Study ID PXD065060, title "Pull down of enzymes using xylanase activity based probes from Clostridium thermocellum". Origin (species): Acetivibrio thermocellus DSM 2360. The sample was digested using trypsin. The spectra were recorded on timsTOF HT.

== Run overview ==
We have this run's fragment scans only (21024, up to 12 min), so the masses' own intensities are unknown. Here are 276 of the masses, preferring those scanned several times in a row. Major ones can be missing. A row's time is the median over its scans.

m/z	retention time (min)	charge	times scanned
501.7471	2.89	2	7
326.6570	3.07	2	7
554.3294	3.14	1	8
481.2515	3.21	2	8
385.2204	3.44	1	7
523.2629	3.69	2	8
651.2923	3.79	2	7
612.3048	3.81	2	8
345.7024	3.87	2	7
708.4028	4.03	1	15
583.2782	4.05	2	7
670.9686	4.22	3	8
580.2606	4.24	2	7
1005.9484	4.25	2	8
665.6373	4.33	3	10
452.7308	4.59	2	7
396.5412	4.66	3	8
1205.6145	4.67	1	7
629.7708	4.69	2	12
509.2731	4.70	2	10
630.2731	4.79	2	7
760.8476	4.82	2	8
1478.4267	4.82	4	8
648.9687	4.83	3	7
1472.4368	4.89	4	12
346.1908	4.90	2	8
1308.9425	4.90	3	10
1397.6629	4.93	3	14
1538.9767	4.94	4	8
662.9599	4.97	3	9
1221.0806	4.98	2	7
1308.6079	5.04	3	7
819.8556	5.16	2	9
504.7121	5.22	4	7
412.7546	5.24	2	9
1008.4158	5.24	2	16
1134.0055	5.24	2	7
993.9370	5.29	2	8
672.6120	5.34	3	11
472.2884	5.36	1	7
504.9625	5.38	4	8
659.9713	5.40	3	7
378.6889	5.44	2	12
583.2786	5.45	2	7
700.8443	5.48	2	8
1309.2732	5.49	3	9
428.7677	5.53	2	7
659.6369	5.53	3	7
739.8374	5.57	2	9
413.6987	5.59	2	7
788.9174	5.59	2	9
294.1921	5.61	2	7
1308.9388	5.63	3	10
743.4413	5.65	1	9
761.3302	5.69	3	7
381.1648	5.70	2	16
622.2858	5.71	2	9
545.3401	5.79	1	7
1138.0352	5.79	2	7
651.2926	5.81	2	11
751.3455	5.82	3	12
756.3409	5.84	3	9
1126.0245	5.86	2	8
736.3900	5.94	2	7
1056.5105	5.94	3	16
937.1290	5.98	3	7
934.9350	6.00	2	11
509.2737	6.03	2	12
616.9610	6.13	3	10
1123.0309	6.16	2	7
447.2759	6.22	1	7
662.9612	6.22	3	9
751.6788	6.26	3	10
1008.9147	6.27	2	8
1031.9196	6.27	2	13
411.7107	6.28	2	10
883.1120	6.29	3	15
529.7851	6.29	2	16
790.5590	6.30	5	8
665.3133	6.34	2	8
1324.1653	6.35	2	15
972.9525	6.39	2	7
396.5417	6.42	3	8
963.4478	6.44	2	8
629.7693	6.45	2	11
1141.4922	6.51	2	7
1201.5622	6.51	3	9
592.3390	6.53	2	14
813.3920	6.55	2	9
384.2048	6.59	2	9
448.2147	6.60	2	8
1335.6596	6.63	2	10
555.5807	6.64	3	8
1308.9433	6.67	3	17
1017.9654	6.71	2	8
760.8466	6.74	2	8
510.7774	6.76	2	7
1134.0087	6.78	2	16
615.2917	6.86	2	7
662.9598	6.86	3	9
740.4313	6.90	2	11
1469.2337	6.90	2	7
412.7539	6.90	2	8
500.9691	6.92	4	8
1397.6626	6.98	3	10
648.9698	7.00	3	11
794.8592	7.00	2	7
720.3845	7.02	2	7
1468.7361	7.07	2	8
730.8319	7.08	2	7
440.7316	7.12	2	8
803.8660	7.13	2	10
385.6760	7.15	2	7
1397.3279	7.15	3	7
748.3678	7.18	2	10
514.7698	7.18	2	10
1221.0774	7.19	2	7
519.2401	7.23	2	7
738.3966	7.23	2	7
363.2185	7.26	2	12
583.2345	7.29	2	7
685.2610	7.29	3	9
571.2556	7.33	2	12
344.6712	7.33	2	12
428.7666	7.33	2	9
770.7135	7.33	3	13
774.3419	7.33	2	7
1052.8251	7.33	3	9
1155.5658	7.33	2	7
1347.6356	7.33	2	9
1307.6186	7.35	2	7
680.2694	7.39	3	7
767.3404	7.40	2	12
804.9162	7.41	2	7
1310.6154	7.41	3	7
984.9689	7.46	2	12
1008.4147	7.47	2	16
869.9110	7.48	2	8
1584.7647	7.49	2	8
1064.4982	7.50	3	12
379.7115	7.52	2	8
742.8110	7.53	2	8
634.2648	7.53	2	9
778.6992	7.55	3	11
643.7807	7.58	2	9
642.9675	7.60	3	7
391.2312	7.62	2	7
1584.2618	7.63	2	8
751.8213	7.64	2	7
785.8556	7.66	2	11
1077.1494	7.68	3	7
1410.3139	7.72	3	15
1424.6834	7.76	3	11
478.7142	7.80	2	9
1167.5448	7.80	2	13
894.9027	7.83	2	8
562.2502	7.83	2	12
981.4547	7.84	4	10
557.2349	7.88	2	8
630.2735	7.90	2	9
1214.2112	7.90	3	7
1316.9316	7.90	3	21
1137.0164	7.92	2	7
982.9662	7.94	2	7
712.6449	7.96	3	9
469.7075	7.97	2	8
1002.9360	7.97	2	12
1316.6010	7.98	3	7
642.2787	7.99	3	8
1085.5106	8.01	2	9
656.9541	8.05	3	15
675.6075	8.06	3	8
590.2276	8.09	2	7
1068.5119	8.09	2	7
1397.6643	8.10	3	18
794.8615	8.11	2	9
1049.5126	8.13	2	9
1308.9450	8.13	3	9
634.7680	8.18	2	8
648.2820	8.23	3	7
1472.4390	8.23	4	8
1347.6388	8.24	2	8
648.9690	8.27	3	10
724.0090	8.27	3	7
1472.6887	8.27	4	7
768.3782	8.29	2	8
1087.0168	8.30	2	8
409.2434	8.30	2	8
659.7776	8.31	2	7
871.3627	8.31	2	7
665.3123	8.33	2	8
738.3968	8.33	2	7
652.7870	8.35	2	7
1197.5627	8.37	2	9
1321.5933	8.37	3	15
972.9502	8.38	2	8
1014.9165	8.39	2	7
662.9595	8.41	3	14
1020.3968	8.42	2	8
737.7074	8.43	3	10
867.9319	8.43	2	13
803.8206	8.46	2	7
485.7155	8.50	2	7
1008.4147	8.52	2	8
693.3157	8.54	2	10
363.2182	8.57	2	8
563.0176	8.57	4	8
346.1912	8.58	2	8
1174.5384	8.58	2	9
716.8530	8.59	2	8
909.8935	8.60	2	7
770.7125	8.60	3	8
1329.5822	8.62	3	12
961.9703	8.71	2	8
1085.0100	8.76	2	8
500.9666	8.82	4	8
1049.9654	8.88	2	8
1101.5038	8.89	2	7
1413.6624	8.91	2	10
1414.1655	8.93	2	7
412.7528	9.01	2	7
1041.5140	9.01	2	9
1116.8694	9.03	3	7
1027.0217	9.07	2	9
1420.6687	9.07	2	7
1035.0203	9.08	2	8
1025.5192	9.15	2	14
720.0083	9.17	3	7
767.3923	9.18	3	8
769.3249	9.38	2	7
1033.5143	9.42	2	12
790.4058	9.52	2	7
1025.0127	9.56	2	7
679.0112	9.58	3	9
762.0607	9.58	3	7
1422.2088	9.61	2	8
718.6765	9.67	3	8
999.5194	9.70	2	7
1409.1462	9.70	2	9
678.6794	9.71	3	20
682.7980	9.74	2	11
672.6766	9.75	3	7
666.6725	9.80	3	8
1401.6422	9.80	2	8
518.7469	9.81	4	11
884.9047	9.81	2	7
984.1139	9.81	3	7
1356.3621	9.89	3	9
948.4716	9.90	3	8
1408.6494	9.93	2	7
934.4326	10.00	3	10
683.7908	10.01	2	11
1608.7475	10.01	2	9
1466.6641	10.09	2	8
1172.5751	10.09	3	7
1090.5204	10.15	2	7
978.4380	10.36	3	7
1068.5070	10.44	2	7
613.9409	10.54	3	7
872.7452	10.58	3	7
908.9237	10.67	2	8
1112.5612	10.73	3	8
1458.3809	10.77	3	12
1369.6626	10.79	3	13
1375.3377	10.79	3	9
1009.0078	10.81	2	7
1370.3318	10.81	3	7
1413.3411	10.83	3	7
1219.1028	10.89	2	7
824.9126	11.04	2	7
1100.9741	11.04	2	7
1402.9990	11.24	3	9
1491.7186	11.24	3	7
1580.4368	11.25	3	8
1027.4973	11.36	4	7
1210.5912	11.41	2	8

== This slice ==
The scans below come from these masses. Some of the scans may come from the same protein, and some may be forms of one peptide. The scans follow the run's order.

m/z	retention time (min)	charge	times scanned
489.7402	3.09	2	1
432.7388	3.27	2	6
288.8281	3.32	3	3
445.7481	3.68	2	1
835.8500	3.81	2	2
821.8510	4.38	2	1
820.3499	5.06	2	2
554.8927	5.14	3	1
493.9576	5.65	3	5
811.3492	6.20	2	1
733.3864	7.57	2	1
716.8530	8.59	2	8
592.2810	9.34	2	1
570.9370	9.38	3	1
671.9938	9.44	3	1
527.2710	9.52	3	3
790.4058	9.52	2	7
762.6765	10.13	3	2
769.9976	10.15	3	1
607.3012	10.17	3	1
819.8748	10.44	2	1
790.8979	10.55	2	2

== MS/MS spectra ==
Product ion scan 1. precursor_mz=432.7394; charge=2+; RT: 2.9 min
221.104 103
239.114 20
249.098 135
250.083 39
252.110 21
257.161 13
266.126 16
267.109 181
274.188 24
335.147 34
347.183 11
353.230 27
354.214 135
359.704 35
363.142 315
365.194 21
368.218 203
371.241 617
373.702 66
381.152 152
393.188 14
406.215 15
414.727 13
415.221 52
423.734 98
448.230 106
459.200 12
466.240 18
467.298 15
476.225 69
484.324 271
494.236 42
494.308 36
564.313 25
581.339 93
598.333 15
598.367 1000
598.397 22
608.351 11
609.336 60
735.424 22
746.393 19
Ranking:
- EHNIPVR - 99%
Source protein: Beta-xylanase (Cthe_1838, A3DGI0)
Fragment annotation:
239.114,a2
249.098,b2-18
252.110,internal HN
257.161,y2-17
267.109,b2
274.188,y2
353.230,y3-18
354.214,y3-17
359.704,y6-17^2
363.142,b3-18
365.194,internal HNI
368.218,y6^2
371.241,y3
381.152,b3
423.734,precursor-18^2
466.240,a4
467.298,y4-17
476.225,b4-18
484.324,y4
494.236,b4
581.339,y5-17
598.367,y5
735.424,y6

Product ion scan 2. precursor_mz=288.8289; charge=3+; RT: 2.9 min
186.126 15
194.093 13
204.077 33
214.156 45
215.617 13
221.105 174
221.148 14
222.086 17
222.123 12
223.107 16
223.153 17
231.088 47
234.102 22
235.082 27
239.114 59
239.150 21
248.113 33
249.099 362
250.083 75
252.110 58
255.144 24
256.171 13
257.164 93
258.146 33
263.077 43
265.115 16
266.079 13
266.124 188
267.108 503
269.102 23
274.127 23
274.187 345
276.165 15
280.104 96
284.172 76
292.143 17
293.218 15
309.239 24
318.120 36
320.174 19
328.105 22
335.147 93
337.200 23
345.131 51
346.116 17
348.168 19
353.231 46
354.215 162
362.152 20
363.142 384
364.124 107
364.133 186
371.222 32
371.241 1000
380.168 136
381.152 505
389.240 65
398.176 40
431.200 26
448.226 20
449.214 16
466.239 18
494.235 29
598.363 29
Same neutral mass as scan 1, at another charge and at about the same time. Shared peaks include scan 1's b2, b3, b4, y2, y3 and y5.
Ranking:
- EHNIPVR - 85%
- another sequence or form - 15%
Source protein: Beta-xylanase (Cthe_1838, A3DGI0)
Fragment annotation:
186.126,y3^2
239.114,a2
249.099,b2-18
252.110,internal HN
257.164,y2-17
267.108,b2
274.187,y2
353.231,y3-18
354.215,y3-17
363.142,b3-18
364.124,b3-17
371.241,y3
381.152,b3
466.239,a4
494.235,b4
598.363,y5

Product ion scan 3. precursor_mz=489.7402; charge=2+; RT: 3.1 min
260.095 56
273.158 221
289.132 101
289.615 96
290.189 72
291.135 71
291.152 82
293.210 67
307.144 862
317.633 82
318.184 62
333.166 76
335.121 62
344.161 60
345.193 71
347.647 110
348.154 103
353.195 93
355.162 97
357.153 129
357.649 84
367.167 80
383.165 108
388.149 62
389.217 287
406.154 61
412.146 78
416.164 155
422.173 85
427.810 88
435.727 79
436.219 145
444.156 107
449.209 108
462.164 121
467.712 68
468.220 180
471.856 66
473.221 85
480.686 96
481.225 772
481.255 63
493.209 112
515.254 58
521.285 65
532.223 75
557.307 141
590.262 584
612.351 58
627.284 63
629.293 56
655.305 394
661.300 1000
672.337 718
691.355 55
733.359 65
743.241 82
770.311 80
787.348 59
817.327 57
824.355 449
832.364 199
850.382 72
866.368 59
Ranking:
- (+26)-KYAPADC(cam)K - 90%
Source protein: Beta-xylanase (Cthe_1838, A3DGI0)
Fragment annotation:
289.132,y2-18
290.189,a2
307.144,y2
318.184,b2
355.162,internal APAD
389.217,b3
422.173,y3
444.156,internal PADC(cam)
481.225,precursor-17^2
493.209,y4
557.307,b5
590.262,y5
655.305,b6-17
661.300,y6
672.337,b6
824.355,y7
832.364,b7

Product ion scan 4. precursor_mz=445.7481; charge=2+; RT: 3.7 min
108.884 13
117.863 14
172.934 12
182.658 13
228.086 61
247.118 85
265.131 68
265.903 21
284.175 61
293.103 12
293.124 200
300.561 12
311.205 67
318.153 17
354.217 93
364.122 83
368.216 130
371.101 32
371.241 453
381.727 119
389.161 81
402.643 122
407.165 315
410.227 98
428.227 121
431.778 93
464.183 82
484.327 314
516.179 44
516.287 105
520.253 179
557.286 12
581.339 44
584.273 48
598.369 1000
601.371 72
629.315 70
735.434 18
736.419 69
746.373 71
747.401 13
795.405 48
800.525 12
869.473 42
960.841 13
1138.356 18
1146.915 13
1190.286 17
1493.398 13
Compared with scan 2, the neutral mass is about 26.02 Da heavier. The peaks in common include that scan's y3 and y5. Moved by the same mass: that scan's b2 to 293.124, b3 to 407.165, b4 to 520.253.
Ranking:
- (+26)-EHNIPVR - 85%
- another sequence or form - 15%
Source protein: Beta-xylanase (Cthe_1838, A3DGI0)
Fragment annotation:
265.131,a2
293.124,b2
354.217,y3-17
368.216,y6^2
371.241,y3
389.161,b3-18
407.165,b3
484.327,y4
520.253,b4
581.339,y5-17
598.369,y5
735.434,y6

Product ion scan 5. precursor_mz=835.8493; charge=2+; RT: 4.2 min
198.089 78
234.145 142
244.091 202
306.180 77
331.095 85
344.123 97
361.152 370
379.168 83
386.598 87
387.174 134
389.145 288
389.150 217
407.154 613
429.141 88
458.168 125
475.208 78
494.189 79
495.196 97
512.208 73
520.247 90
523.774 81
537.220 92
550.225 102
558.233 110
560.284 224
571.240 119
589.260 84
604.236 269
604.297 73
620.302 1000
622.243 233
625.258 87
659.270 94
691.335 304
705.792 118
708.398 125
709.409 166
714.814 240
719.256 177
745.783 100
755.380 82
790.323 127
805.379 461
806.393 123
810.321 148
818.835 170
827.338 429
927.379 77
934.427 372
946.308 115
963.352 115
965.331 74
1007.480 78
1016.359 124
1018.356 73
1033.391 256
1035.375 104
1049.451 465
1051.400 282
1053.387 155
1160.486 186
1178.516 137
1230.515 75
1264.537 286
Ranking:
- ENYSQDENAPW(diox)ASK - 85%
- another sequence or form - 15%
Source protein: Beta-xylanase (Cthe_1838, A3DGI0)
Fragment annotation:
234.145,y2
244.091,b2
379.168,a3
389.145,b3-18
407.154,b3
494.189,b4
589.260,y10^2
604.236,b5-18
620.302,y5
622.243,b5
691.335,y6
705.792,y12-17^2
719.256,b6-18
805.379,y7
827.338,precursor-17^2
934.427,y8
1033.391,b9-18
1049.451,y9
1051.400,b9
1160.486,y10-17
1264.537,y11

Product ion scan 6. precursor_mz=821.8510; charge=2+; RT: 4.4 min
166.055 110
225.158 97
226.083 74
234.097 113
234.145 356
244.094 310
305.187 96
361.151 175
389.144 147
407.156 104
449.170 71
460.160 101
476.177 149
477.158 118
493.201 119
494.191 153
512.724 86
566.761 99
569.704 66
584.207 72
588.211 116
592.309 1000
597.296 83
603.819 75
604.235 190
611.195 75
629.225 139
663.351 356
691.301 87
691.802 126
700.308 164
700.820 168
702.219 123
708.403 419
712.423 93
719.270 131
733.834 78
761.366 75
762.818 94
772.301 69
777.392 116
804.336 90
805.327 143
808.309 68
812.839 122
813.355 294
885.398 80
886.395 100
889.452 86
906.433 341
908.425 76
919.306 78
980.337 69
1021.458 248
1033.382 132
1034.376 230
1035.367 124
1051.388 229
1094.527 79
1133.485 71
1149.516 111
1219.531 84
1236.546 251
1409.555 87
Relative to scan 5, the neutral mass is about 28.00 Da lighter. Shared peaks include scan 5's b2, b3, b4, b9 and y2. Moved by the same mass: scan 5's y5 to 592.309, y6 to 663.351, y7 to 777.392, y8 to 906.433, y9 to 1021.458.
Ranking:
- ENYSQDENAPW(kyn)ASK - 85%
- another sequence or form - 15%
Source protein: Beta-xylanase (Cthe_1838, A3DGI0)
Fragment annotation:
226.083,b2-18
234.145,y2
244.094,b2
305.187,y3
389.144,b3-18
407.156,b3
476.177,b4-18
477.158,b4-17
493.201,internal NYSQ
494.191,b4
592.309,y5
604.235,b5-18
663.351,y6
691.301,y12-18^2
691.802,y12-17^2
700.308,y12^2
719.270,b6-18
777.392,y7
812.839,precursor-18^2
813.355,precursor-17^2
906.433,y8
1021.458,y9
1033.382,b9-18
1034.376,b9-17
1051.388,b9
1149.516,y10
1219.531,y11-17
1236.546,y11
1409.555,b12

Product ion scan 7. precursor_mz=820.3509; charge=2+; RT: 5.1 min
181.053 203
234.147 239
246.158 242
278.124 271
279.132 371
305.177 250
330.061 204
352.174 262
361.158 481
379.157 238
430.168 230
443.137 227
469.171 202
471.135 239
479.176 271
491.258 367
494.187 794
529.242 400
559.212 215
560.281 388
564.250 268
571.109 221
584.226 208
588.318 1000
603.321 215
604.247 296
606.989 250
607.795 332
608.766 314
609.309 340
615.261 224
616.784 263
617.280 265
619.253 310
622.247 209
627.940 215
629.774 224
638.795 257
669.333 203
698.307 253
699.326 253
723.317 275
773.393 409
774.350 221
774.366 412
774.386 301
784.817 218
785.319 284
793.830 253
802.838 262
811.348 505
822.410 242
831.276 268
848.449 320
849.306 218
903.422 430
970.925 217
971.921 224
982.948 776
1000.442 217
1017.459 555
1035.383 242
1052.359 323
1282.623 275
Ranking:
- EN(deam)YSQDENAPWASK - 80%
- ENYSQDENAPWASK isolated at M+1 - 15%
Source protein: Beta-xylanase (Cthe_1838, A3DGI0)
Fragment annotation for the leading candidate:
234.147,y2
305.177,y3
379.157,internal YSQ
491.258,y4
494.187,internal N(deam)YSQ
564.250,y10-18^2
588.318,y5
616.784,y11^2
617.280,y11^2 iso1
698.307,y12^2
773.393,y7
811.348,precursor-18^2
849.306,b7-18
1000.442,y9-17
1017.459,y9

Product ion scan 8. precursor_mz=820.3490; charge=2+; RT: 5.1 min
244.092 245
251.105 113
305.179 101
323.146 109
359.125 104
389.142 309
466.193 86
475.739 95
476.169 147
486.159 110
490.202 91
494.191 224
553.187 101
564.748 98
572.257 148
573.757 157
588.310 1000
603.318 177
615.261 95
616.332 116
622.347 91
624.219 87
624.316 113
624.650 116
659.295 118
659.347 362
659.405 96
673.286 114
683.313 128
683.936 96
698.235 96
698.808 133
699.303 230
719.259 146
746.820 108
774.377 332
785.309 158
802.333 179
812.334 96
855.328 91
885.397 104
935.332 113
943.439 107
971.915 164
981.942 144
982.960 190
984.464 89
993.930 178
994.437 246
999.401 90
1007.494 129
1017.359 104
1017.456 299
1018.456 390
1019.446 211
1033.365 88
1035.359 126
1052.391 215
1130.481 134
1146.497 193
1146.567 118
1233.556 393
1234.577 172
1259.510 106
Against scan 6, this peptide measures about 3.00 Da lighter. Shared peaks include that scan's b2, b4 and y3. Shifted by that mass, divided by the ion's charge: that scan's y7 to 774.377, y9 to 1018.456, y10 to 1146.497, y11 to 1233.556, y12^2 to 698.808.
Ranking:
- ENYSQDEN(deam)APWASK - 99%
Source protein: Beta-xylanase (Cthe_1838, A3DGI0)
Fragment annotation:
244.092,b2
305.179,y3
389.142,b3-18
466.193,a4
476.169,b4-18
494.191,b4
564.748,y10-18^2
573.757,y10^2
588.310,y5
659.347,y6
698.808,y12^2
719.259,b6-18
746.820,y13-18^2
774.377,y7
885.397,y8-18
1018.456,y9
1035.359,b9-17
1052.391,b9
1146.497,y10
1233.556,y11

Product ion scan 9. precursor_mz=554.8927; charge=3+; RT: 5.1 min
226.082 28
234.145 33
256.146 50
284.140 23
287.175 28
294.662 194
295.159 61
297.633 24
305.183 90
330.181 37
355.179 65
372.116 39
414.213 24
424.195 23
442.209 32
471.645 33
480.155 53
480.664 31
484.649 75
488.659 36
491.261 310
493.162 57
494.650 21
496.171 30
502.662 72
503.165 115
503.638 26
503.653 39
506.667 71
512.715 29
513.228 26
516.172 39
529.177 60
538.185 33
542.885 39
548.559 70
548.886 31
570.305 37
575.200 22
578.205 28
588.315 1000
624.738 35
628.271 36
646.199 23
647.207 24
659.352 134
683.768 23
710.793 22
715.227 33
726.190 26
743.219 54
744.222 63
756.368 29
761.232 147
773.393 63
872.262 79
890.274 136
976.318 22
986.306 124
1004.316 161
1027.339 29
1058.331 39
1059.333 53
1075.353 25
Compared with scan 8, the neutral mass is about 22.97 Da heavier. Shared peaks include scan 8's y3, y5 and y6. Moved by the same mass: scan 8's b9 to 1075.353.
Ranking:
- ENYSQDENAPWASK plus an aluminium ion in place of three protons (+23.958 Da), site not determined - 90%
Source protein: Beta-xylanase (Cthe_1838, A3DGI0)
Fragment annotation:
234.145,y2
256.146,internal PW-28
284.140,internal PW
287.175,y3-18
294.662,y5^2
305.183,y3
330.181,y6^2
355.179,internal APW
442.209,internal PWAS
491.261,y4
548.886,precursor-18^3
570.305,y5-18
588.315,y5
646.199,b5
659.352,y6
743.219,b6-18
756.368,y7-17
761.232,b6
773.393,y7
872.262,b7-18
890.274,b7
976.318,a8
986.306,b8-18
1004.316,b8
1058.331,b9-17
1075.353,b9

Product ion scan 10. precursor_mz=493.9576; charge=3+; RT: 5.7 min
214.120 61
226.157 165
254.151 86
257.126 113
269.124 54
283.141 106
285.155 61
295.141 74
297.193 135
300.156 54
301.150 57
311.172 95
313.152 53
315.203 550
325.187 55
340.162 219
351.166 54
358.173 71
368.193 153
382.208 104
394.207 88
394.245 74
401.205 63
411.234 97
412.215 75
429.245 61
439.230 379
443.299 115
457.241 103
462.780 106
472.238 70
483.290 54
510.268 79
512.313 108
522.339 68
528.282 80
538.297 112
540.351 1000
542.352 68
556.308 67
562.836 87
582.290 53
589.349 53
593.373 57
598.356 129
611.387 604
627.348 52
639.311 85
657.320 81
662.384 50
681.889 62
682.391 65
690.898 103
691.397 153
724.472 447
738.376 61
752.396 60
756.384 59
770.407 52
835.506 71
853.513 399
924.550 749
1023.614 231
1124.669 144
Ranking:
- VGGAATVAELAPKPAK - 99%
Source protein: Beta-xylanase (Cthe_1838, A3DGI0)
Fragment annotation:
214.120,b3
226.157,internal PK
257.126,internal GGAA
285.155,b4
297.193,y3-18
300.156,internal VAE
301.150,internal GAAT
315.203,y3
394.245,internal APKP
401.205,internal TVAE
429.245,a6
439.230,b6-18
443.299,y4
457.241,b6
462.780,y9^2
512.313,y10^2
538.297,b7-18
540.351,y5
556.308,b7
562.836,y11^2
589.349,y12-18^2
598.356,y12^2
611.387,y6
627.348,b8
662.384,y14^2
681.889,y15-18^2
682.391,y15-18^2 iso1
690.898,y15^2
691.397,y15^2 iso1
724.472,y7
738.376,b9-18
756.384,b9
835.506,y8-18
853.513,y8
924.550,y9
1023.614,y10
1124.669,y11

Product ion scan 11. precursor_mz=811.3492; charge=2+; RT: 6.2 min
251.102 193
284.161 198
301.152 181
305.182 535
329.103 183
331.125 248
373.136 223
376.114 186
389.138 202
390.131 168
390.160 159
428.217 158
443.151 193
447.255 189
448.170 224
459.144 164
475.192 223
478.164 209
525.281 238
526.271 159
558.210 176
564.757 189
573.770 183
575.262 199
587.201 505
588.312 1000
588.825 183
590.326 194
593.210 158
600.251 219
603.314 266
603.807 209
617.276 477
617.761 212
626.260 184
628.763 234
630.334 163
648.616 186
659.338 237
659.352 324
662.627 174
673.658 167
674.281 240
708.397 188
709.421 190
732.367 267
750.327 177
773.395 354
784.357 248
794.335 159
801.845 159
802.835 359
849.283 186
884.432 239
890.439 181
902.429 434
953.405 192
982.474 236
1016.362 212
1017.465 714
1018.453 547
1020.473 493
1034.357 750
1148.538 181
Compared with scan 8, this peptide measures about 18.00 Da lighter. The peaks in common include that scan's y3, y5 and y6.
Ranking:
- EN(-nh3)YSQDENAPWASK - 60%
- ENYSQ(-nh3)DENAPWASK - 10%
- another sequence or form - 30%
Source protein: Beta-xylanase (Cthe_1838, A3DGI0), if the peptide is right
Fragment annotation for the leading candidate:
305.182,y3
331.125,internal SQD
373.136,internal QDE
390.131,b3
459.144,b4-18
564.757,y10-17^2
587.201,b5-18
588.312,y5
659.352,y6
773.395,y7
802.835,precursor-17^2
849.283,b7
884.432,y8-18
902.429,y8
1016.362,b9-18
1017.465,y9
1034.357,b9

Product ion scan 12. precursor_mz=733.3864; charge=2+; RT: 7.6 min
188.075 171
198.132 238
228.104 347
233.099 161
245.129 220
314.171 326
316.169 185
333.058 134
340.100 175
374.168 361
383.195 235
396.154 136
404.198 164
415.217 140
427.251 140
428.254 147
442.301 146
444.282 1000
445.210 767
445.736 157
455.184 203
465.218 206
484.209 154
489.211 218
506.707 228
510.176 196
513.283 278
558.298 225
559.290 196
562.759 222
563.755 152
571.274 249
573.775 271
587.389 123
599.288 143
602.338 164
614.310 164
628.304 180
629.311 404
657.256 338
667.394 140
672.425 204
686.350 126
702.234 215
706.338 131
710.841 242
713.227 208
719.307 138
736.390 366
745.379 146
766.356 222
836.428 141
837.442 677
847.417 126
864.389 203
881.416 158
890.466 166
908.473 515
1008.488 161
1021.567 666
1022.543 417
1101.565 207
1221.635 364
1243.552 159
Ranking:
- LMEALATEYPTVK - 99%
Source protein: Beta-xylanase (Cthe_1838, A3DGI0)
Fragment annotation:
245.129,b2
314.171,internal EAL
374.168,b3
415.217,internal LATE
427.251,y4-17
444.282,y4
445.210,b4
445.736,y8-18^2
558.298,b5
736.390,y6
837.442,y7
890.466,y8-18
908.473,y8
1021.567,y9
1221.635,y11

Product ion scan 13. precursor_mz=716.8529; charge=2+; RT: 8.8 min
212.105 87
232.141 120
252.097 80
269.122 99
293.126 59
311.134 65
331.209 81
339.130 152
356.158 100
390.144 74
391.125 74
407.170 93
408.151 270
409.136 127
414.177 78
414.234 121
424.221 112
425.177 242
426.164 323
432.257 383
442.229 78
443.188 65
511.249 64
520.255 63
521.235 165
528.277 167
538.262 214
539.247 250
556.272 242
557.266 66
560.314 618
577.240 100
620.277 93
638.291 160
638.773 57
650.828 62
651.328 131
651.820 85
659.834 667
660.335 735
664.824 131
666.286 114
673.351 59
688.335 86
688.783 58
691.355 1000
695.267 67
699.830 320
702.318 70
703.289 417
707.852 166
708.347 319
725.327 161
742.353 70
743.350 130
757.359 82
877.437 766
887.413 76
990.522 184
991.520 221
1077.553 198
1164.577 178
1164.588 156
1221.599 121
Ranking:
- NPGSSLWMQTVGR - 99%
Source protein: Beta-xylanase (Cthe_1838, A3DGI0)
Fragment annotation:
212.105,b2
232.141,y2
252.097,b3-17
269.122,b3
331.209,y3
339.130,b4-17
356.158,b4
425.177,b5-18
426.164,b5-17
432.257,y4
442.229,internal PGSSL
443.188,b5
528.277,a6
538.262,b6-18
539.247,b6-17
556.272,b6
560.314,y5
650.828,y12-18^2
651.328,y12-17^2
659.834,y12^2
660.335,y12^2 iso1
673.351,y6-18
691.355,y6
707.852,precursor-18^2
708.347,precursor-17^2
725.327,b7-17
742.353,b7
877.437,y7
990.522,y8
991.520,y8 iso1
1077.553,y9
1164.588,y10
1221.599,y11

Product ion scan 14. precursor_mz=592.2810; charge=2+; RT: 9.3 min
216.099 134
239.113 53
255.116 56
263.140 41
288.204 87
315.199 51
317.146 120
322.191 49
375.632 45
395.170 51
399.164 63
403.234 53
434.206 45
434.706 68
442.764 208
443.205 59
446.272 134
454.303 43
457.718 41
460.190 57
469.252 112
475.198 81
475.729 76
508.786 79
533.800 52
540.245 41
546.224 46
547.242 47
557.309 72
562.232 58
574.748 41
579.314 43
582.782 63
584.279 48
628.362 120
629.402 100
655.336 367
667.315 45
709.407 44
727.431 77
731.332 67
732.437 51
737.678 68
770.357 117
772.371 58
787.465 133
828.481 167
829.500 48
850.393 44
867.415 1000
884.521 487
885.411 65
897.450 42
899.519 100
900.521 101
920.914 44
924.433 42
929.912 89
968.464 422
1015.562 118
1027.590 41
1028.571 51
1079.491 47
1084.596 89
Ranking:
- SQTPDWFFR - 99%
Source protein: Beta-xylanase (Cthe_1838, A3DGI0)
Fragment annotation:
216.099,b2
317.146,b3
322.191,y2
399.164,internal PDW
434.206,y6^2
469.252,y3
475.729,y7-18^2
540.245,y8-17^2
655.336,y4
770.357,y5
850.393,y6-17
867.415,y6
968.464,y7
1079.491,y8-17

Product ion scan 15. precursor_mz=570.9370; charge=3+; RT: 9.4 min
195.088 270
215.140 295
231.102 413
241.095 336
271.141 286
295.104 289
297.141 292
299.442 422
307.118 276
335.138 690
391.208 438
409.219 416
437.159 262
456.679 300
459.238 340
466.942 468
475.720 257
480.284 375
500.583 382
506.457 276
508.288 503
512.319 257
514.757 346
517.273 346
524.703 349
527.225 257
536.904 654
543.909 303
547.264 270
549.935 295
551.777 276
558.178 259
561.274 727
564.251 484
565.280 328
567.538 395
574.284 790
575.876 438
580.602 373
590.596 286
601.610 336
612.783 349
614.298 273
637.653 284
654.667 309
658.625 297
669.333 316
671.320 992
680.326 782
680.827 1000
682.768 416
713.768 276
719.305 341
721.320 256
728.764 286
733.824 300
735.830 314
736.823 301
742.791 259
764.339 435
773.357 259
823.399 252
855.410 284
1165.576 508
Ranking:
- GHTLVWHSQTPDWF - 85%
- another sequence or form - 15%
Source protein: Beta-xylanase (Cthe_1838, A3DGI0)
Fragment annotation:
195.088,b2
391.208,b4-18
409.219,b4
508.288,b5
514.757,b9-18^2
564.251,y4
565.280,b10-18^2
574.284,b10^2
614.298,b11-17^2
671.320,b12-18^2
680.326,b12^2
680.827,b12^2 iso1
773.357,b13^2

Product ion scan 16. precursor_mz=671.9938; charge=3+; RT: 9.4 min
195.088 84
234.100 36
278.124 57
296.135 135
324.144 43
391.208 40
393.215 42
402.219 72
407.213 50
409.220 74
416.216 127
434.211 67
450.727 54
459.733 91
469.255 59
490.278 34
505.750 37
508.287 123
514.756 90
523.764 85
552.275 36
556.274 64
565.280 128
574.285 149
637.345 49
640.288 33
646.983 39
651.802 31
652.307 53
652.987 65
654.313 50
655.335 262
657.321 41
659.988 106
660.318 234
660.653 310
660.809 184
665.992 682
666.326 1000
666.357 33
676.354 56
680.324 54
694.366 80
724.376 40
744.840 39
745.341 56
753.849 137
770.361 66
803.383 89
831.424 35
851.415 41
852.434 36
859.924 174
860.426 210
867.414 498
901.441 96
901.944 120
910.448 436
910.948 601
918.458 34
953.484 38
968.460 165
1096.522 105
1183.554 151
Compared with scan 15, this peptide measures about 303.17 Da heavier. The peaks in common include that scan's b2, b4, b5, b10^2 and b12^2. Moved by the same mass: scan 15's y4 to 867.414 (y6 here).
Ranking:
- GHTLVWHSQTPDWFFR - 99%
Source protein: Beta-xylanase (Cthe_1838, A3DGI0)
Fragment annotation:
195.088,b2
278.124,b3-18
296.135,b3
324.144,internal WH
391.208,b4-18
407.213,b7-18^2
409.220,b4
416.216,b7^2
434.211,y6^2
450.727,b8-18^2
459.733,b8^2
469.255,y3
490.278,b5-18
508.287,b5
514.756,b9-18^2
523.764,b9^2
565.280,b10-18^2
574.285,b10^2
651.802,y10-18^2
652.987,y15^3
655.335,y4
660.809,y10^2
665.992,precursor-18^3
666.326,precursor-17^3
676.354,b6-18
680.324,b12^2
694.366,b6
744.840,y11-18^2
745.341,y11-17^2
753.849,y11^2
770.361,y5
803.383,y12^2
831.424,b7
851.415,y13-17^2
859.924,y13^2
860.426,y13^2 iso1
867.414,y6
901.441,y14-18^2
901.944,y14-17^2
910.448,y14^2
910.948,y14^2 iso1
918.458,b8
968.460,y7
1096.522,y8
1183.554,y9

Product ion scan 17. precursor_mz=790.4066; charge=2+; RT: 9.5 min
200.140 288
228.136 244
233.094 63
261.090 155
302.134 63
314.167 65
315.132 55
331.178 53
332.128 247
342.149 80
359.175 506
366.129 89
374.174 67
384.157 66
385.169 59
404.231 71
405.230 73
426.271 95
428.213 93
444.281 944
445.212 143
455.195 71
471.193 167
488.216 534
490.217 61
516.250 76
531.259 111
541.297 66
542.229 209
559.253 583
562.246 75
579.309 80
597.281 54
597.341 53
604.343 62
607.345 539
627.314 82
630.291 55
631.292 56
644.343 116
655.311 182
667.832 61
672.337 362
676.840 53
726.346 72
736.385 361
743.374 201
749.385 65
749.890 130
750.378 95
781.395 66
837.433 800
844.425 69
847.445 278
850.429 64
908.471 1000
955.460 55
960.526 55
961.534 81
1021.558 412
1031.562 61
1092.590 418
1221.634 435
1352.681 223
Relative to scan 12, this peptide measures about 114.04 Da heavier. Shared peaks include scan 12's y4, y6, y7, y8, y9 and y11. Moved by the same mass: scan 12's b2 to 359.175 (b3 here), b3 to 488.216 (b4 here), b4 to 559.253 (b5 here), b5 to 672.337 (b6 here).
Ranking:
- NLMEALATEYPTVK - 99%
Source protein: Beta-xylanase (Cthe_1838, A3DGI0)
Fragment annotation:
200.140,a2
228.136,b2
233.094,internal ME-28
261.090,internal ME
302.134,internal ATE
331.178,a3
332.128,internal MEA
342.149,b3-17
359.175,b3
374.174,internal LME
426.271,y4-18
444.281,y4
445.212,internal LMEA
471.193,b4-17
488.216,b4
531.259,a5
542.229,b5-17
559.253,b5
607.345,y5
644.343,a6
655.311,b6-17
667.832,y12-18^2
672.337,b6
676.840,y12^2
726.346,b7-17
736.385,y6
743.374,b7
781.395,precursor-18^2
837.433,y7
844.425,b8
908.471,y8
955.460,b9-18
1021.558,y9
1092.590,y10
1221.634,y11
1352.681,y12

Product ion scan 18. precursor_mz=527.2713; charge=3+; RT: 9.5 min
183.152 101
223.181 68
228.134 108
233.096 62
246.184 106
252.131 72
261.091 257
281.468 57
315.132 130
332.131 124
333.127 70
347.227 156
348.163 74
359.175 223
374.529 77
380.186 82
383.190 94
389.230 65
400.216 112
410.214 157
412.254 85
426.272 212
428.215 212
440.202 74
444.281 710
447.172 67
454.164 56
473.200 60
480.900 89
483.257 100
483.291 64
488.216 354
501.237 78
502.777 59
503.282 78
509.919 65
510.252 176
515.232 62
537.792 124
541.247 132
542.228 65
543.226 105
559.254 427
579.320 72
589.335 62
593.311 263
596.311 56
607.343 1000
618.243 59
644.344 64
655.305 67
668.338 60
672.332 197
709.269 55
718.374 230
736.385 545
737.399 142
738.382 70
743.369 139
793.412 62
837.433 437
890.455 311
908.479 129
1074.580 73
Same neutral mass as scan 17, at another charge and at about the same time. Recurring here: scan 17's b5, b6, b7, y4, y5, y6, y7 and y8.
Ranking:
- NLMEALATEYPTVK - 99%
Source protein: Beta-xylanase (Cthe_1838, A3DGI0)
Fragment annotation:
228.134,b2
233.096,internal ME-28
246.184,y2
261.091,internal ME
347.227,y3
359.175,b3
410.214,y7-18^2
426.272,y4-18
444.281,y4
488.216,b4
537.792,y10-18^2
541.247,b5-18
542.228,b5-17
559.254,b5
589.335,y5-18
607.343,y5
644.344,a6
655.305,b6-17
672.332,b6
718.374,y6-18
736.385,y6
743.369,b7
837.433,y7
890.455,y8-18
908.479,y8
1074.580,y10-18

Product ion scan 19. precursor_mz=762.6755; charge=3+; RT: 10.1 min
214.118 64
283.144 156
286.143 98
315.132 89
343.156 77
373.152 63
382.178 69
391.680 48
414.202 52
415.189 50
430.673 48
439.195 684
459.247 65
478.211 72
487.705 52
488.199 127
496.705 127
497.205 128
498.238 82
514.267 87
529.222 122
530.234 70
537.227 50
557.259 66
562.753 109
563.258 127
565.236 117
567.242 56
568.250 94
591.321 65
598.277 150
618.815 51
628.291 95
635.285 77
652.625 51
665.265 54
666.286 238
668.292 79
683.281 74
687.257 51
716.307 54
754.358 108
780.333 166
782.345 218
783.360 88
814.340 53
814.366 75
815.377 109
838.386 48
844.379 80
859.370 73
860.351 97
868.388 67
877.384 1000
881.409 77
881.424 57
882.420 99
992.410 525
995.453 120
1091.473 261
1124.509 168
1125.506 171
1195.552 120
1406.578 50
Ranking:
- FYAWDVVNEAVDPNTSDGMR - 99%
Source protein: Beta-xylanase (Cthe_1838, A3DGI0)
Fragment annotation:
214.118,internal VN
283.144,a2
315.132,internal NEA
373.152,internal AWD
382.178,b3
430.673,y8-17^2
439.195,y8^2
478.211,y4
487.705,y9-18^2
488.199,y9-17^2
496.705,y9^2
497.205,y9^2 iso1
537.227,y10-18^2
565.236,y5
568.250,b4
665.265,b5-18
666.286,y6
683.281,b5
754.358,a6
780.333,y7
782.345,b6
859.370,y8-18
860.351,y8-17
877.384,y8
881.424,b7
992.410,y9
995.453,b8
1091.473,y10
1124.509,b9
1125.506,b9 iso1
1195.552,b10

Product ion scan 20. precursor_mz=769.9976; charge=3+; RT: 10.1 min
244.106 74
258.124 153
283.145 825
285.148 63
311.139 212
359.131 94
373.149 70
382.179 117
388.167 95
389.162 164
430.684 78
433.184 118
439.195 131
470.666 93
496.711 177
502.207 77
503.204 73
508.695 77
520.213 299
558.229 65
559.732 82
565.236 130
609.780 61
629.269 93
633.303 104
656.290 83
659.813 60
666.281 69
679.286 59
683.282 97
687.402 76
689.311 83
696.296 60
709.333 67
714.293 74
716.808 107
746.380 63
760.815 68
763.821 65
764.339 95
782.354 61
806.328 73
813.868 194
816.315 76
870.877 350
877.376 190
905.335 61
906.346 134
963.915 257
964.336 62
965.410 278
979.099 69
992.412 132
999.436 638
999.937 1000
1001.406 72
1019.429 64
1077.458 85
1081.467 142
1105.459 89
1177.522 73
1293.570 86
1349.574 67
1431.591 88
Compared with scan 19, the neutral mass is about 21.97 Da heavier. The peaks in common include scan 19's b5, b6, y5, y6, y8, y8^2, y9 and y9^2.
Ranking:
- FYAWDVVNEAVDPNTSDGMR plus a sodium ion in place of a proton (+21.982 Da), site not determined - 90%
Source protein: Beta-xylanase (Cthe_1838, A3DGI0)
Fragment annotation:
258.124,internal AW
283.145,a2
311.139,b2
373.149,internal AWD
382.179,b3
430.684,y8-17^2
439.195,y8^2
496.711,y9^2
565.236,y5
666.281,y6
683.282,b5
714.293,y13^2
763.821,y14^2
764.339,precursor-17^3
782.354,b6
870.877,y16^2
877.376,y8
963.915,y17^2
992.412,y9
999.436,y18^2
999.937,y18^2 iso1
1431.591,b12

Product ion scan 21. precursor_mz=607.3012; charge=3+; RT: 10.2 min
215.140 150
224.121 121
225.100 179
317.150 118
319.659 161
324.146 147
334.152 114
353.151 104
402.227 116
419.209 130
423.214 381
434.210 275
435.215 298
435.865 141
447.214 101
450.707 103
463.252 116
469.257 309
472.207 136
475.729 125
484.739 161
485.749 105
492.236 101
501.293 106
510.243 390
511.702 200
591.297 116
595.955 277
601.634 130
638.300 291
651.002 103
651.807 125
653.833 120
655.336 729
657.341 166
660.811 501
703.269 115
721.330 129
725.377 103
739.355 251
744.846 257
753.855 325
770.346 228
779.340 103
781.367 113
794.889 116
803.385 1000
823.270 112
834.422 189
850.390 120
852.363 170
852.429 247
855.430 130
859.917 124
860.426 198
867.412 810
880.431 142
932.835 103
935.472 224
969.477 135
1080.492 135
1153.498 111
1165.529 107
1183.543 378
Compared with scan 16, this peptide measures about 194.08 Da lighter. Recurring here: that scan's y4, y6, y6^2, y9, y10^2, y11^2, y12^2 and y13^2. Shifted by that mass: scan 16's b4 to 215.140 (b2 here).
Ranking:
- TLVWHSQTPDWFFR - 99%
Source protein: Beta-xylanase (Cthe_1838, A3DGI0)
Fragment annotation:
215.140,b2
225.100,internal HS
319.659,y4-17^2
324.146,internal WH
423.214,internal VWH
434.210,y6^2
469.257,y3
475.729,y7-18^2
484.739,y7^2
510.243,internal VWHS
601.634,precursor-17^3
638.300,y4-17
651.807,y10-18^2
655.336,y4
660.811,y10^2
744.846,y11-18^2
753.855,y11^2
803.385,y12^2
834.422,b7-18
850.390,y6-17
852.429,b7
859.917,y13^2
860.426,y13^2 iso1
867.412,y6
935.472,b8-18
1165.529,y9-18
1183.543,y9

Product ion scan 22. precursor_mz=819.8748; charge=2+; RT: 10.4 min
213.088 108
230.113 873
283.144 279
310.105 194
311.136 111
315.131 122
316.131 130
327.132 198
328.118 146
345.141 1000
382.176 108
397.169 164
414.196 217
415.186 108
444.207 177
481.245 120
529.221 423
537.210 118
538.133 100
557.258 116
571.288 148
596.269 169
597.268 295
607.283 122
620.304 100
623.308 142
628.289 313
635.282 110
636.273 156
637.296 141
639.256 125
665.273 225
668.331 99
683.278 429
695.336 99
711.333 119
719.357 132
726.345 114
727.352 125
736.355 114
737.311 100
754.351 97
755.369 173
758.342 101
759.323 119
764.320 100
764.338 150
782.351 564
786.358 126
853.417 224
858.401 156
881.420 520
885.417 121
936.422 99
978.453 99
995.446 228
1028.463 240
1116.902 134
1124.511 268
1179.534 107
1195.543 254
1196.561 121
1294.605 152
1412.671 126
Against scan 19, this peptide measures about 647.27 Da lighter. Shared peaks include scan 19's b3, b5, b6, b7, b8, b9 and b10. Shifted by that mass: scan 19's y8 to 230.113 (y2 here), y9 to 345.141 (y3 here), y10 to 444.207 (y4 here).
Ranking:
- FYAWDVVNEAVDPN - 99%
Source protein: Beta-xylanase (Cthe_1838, A3DGI0)
Fragment annotation:
213.088,y2-17
230.113,y2
283.144,a2
311.136,b2
315.131,internal NEA
327.132,y3-18
328.118,y3-17
345.141,y3
382.176,b3
414.196,internal VNEA
444.207,y4
665.273,b5-18
683.278,b5
754.351,a6
758.342,y7
764.338,b6-18
782.351,b6
881.420,b7
978.453,b8-17
995.446,b8
1124.511,b9
1195.543,b10
1294.605,b11

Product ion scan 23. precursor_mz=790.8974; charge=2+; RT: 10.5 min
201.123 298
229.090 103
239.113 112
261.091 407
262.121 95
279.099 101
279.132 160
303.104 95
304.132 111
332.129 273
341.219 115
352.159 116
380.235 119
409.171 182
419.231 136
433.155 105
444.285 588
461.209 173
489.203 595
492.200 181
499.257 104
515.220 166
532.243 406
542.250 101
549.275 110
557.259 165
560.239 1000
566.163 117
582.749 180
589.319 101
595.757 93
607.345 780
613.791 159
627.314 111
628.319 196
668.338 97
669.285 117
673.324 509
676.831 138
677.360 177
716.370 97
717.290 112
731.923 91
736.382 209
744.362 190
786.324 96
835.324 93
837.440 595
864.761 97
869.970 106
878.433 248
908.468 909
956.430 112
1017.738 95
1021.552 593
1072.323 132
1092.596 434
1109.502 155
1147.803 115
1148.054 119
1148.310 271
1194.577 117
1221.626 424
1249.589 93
Against scan 17, this peptide measures about 0.98 Da heavier. The peaks in common include scan 17's y5, y6, y7, y8, y9, y10, y11 and y12^2. Moved by the same mass: scan 17's b4 to 489.203, b5 to 560.239, b6 to 673.324, b7 to 744.362.
Ranking:
- N(deam)LMEALATEYPTVK - 98%
Source protein: Beta-xylanase (Cthe_1838, A3DGI0)
Fragment annotation:
201.123,a2
261.091,internal ME
332.129,internal MEA
444.285,y4
461.209,a4
489.203,b4
532.243,a5
560.239,b5
607.345,y5
668.338,y12-17^2
673.324,b6
676.831,y12^2
736.382,y6
744.362,b7
837.440,y7
908.468,y8
956.430,b9-18
1021.552,y9
1092.596,y10
1221.626,y11

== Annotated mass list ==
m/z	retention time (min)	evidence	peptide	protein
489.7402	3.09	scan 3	(+26)-KYAPADC(cam)K	Beta-xylanase (A3DGI0)
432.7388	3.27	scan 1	EHNIPVR	Beta-xylanase (A3DGI0)
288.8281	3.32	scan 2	EHNIPVR	Beta-xylanase (A3DGI0)
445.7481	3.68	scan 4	(+26)-EHNIPVR	Beta-xylanase (A3DGI0)
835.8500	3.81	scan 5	ENYSQDENAPW(diox)ASK	Beta-xylanase (A3DGI0)
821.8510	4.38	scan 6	ENYSQDENAPW(kyn)ASK	Beta-xylanase (A3DGI0)
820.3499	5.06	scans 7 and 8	ENYSQDEN(deam)APWASK	Beta-xylanase (A3DGI0)
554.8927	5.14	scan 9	ENYSQDENAPWASK, carrying an aluminium ion in place of three protons (+23.958 Da) at an undetermined site	Beta-xylanase (A3DGI0)
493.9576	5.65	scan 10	VGGAATVAELAPKPAK	Beta-xylanase (A3DGI0)
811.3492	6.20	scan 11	EN(-nh3)YSQDENAPWASK (uncertain)	Beta-xylanase (A3DGI0), if the peptide is right
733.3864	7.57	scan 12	LMEALATEYPTVK	Beta-xylanase (A3DGI0)
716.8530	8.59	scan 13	NPGSSLWMQTVGR	Beta-xylanase (A3DGI0)
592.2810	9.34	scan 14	SQTPDWFFR	Beta-xylanase (A3DGI0)
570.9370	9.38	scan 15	GHTLVWHSQTPDWF	Beta-xylanase (A3DGI0)
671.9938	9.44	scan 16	GHTLVWHSQTPDWFFR	Beta-xylanase (A3DGI0)
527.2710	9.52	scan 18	NLMEALATEYPTVK	Beta-xylanase (A3DGI0)
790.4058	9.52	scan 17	NLMEALATEYPTVK	Beta-xylanase (A3DGI0)
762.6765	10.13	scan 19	FYAWDVVNEAVDPNTSDGMR	Beta-xylanase (A3DGI0)
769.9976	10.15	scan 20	FYAWDVVNEAVDPNTSDGMR, carrying a sodium ion in place of a proton (+21.982 Da) at an undetermined site	Beta-xylanase (A3DGI0)
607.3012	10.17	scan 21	TLVWHSQTPDWFFR	Beta-xylanase (A3DGI0)
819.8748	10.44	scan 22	FYAWDVVNEAVDPN	Beta-xylanase (A3DGI0)
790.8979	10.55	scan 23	N(deam)LMEALATEYPTVK	Beta-xylanase (A3DGI0)

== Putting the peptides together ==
- Scans 1, 2, 3, 4, 5, 6, 7, 8, 9, 10, 12, 13, 14, 15, 16, 17, 18, 19, 20, 21, 22 and 23: 13 peptides of Beta-xylanase (Cthe_1838, A3DGI0). These scans cover residues 209-224, 281-317, 330-363, 371-383 and 395-402 of its 619 residues. Scan 11 may belong here too.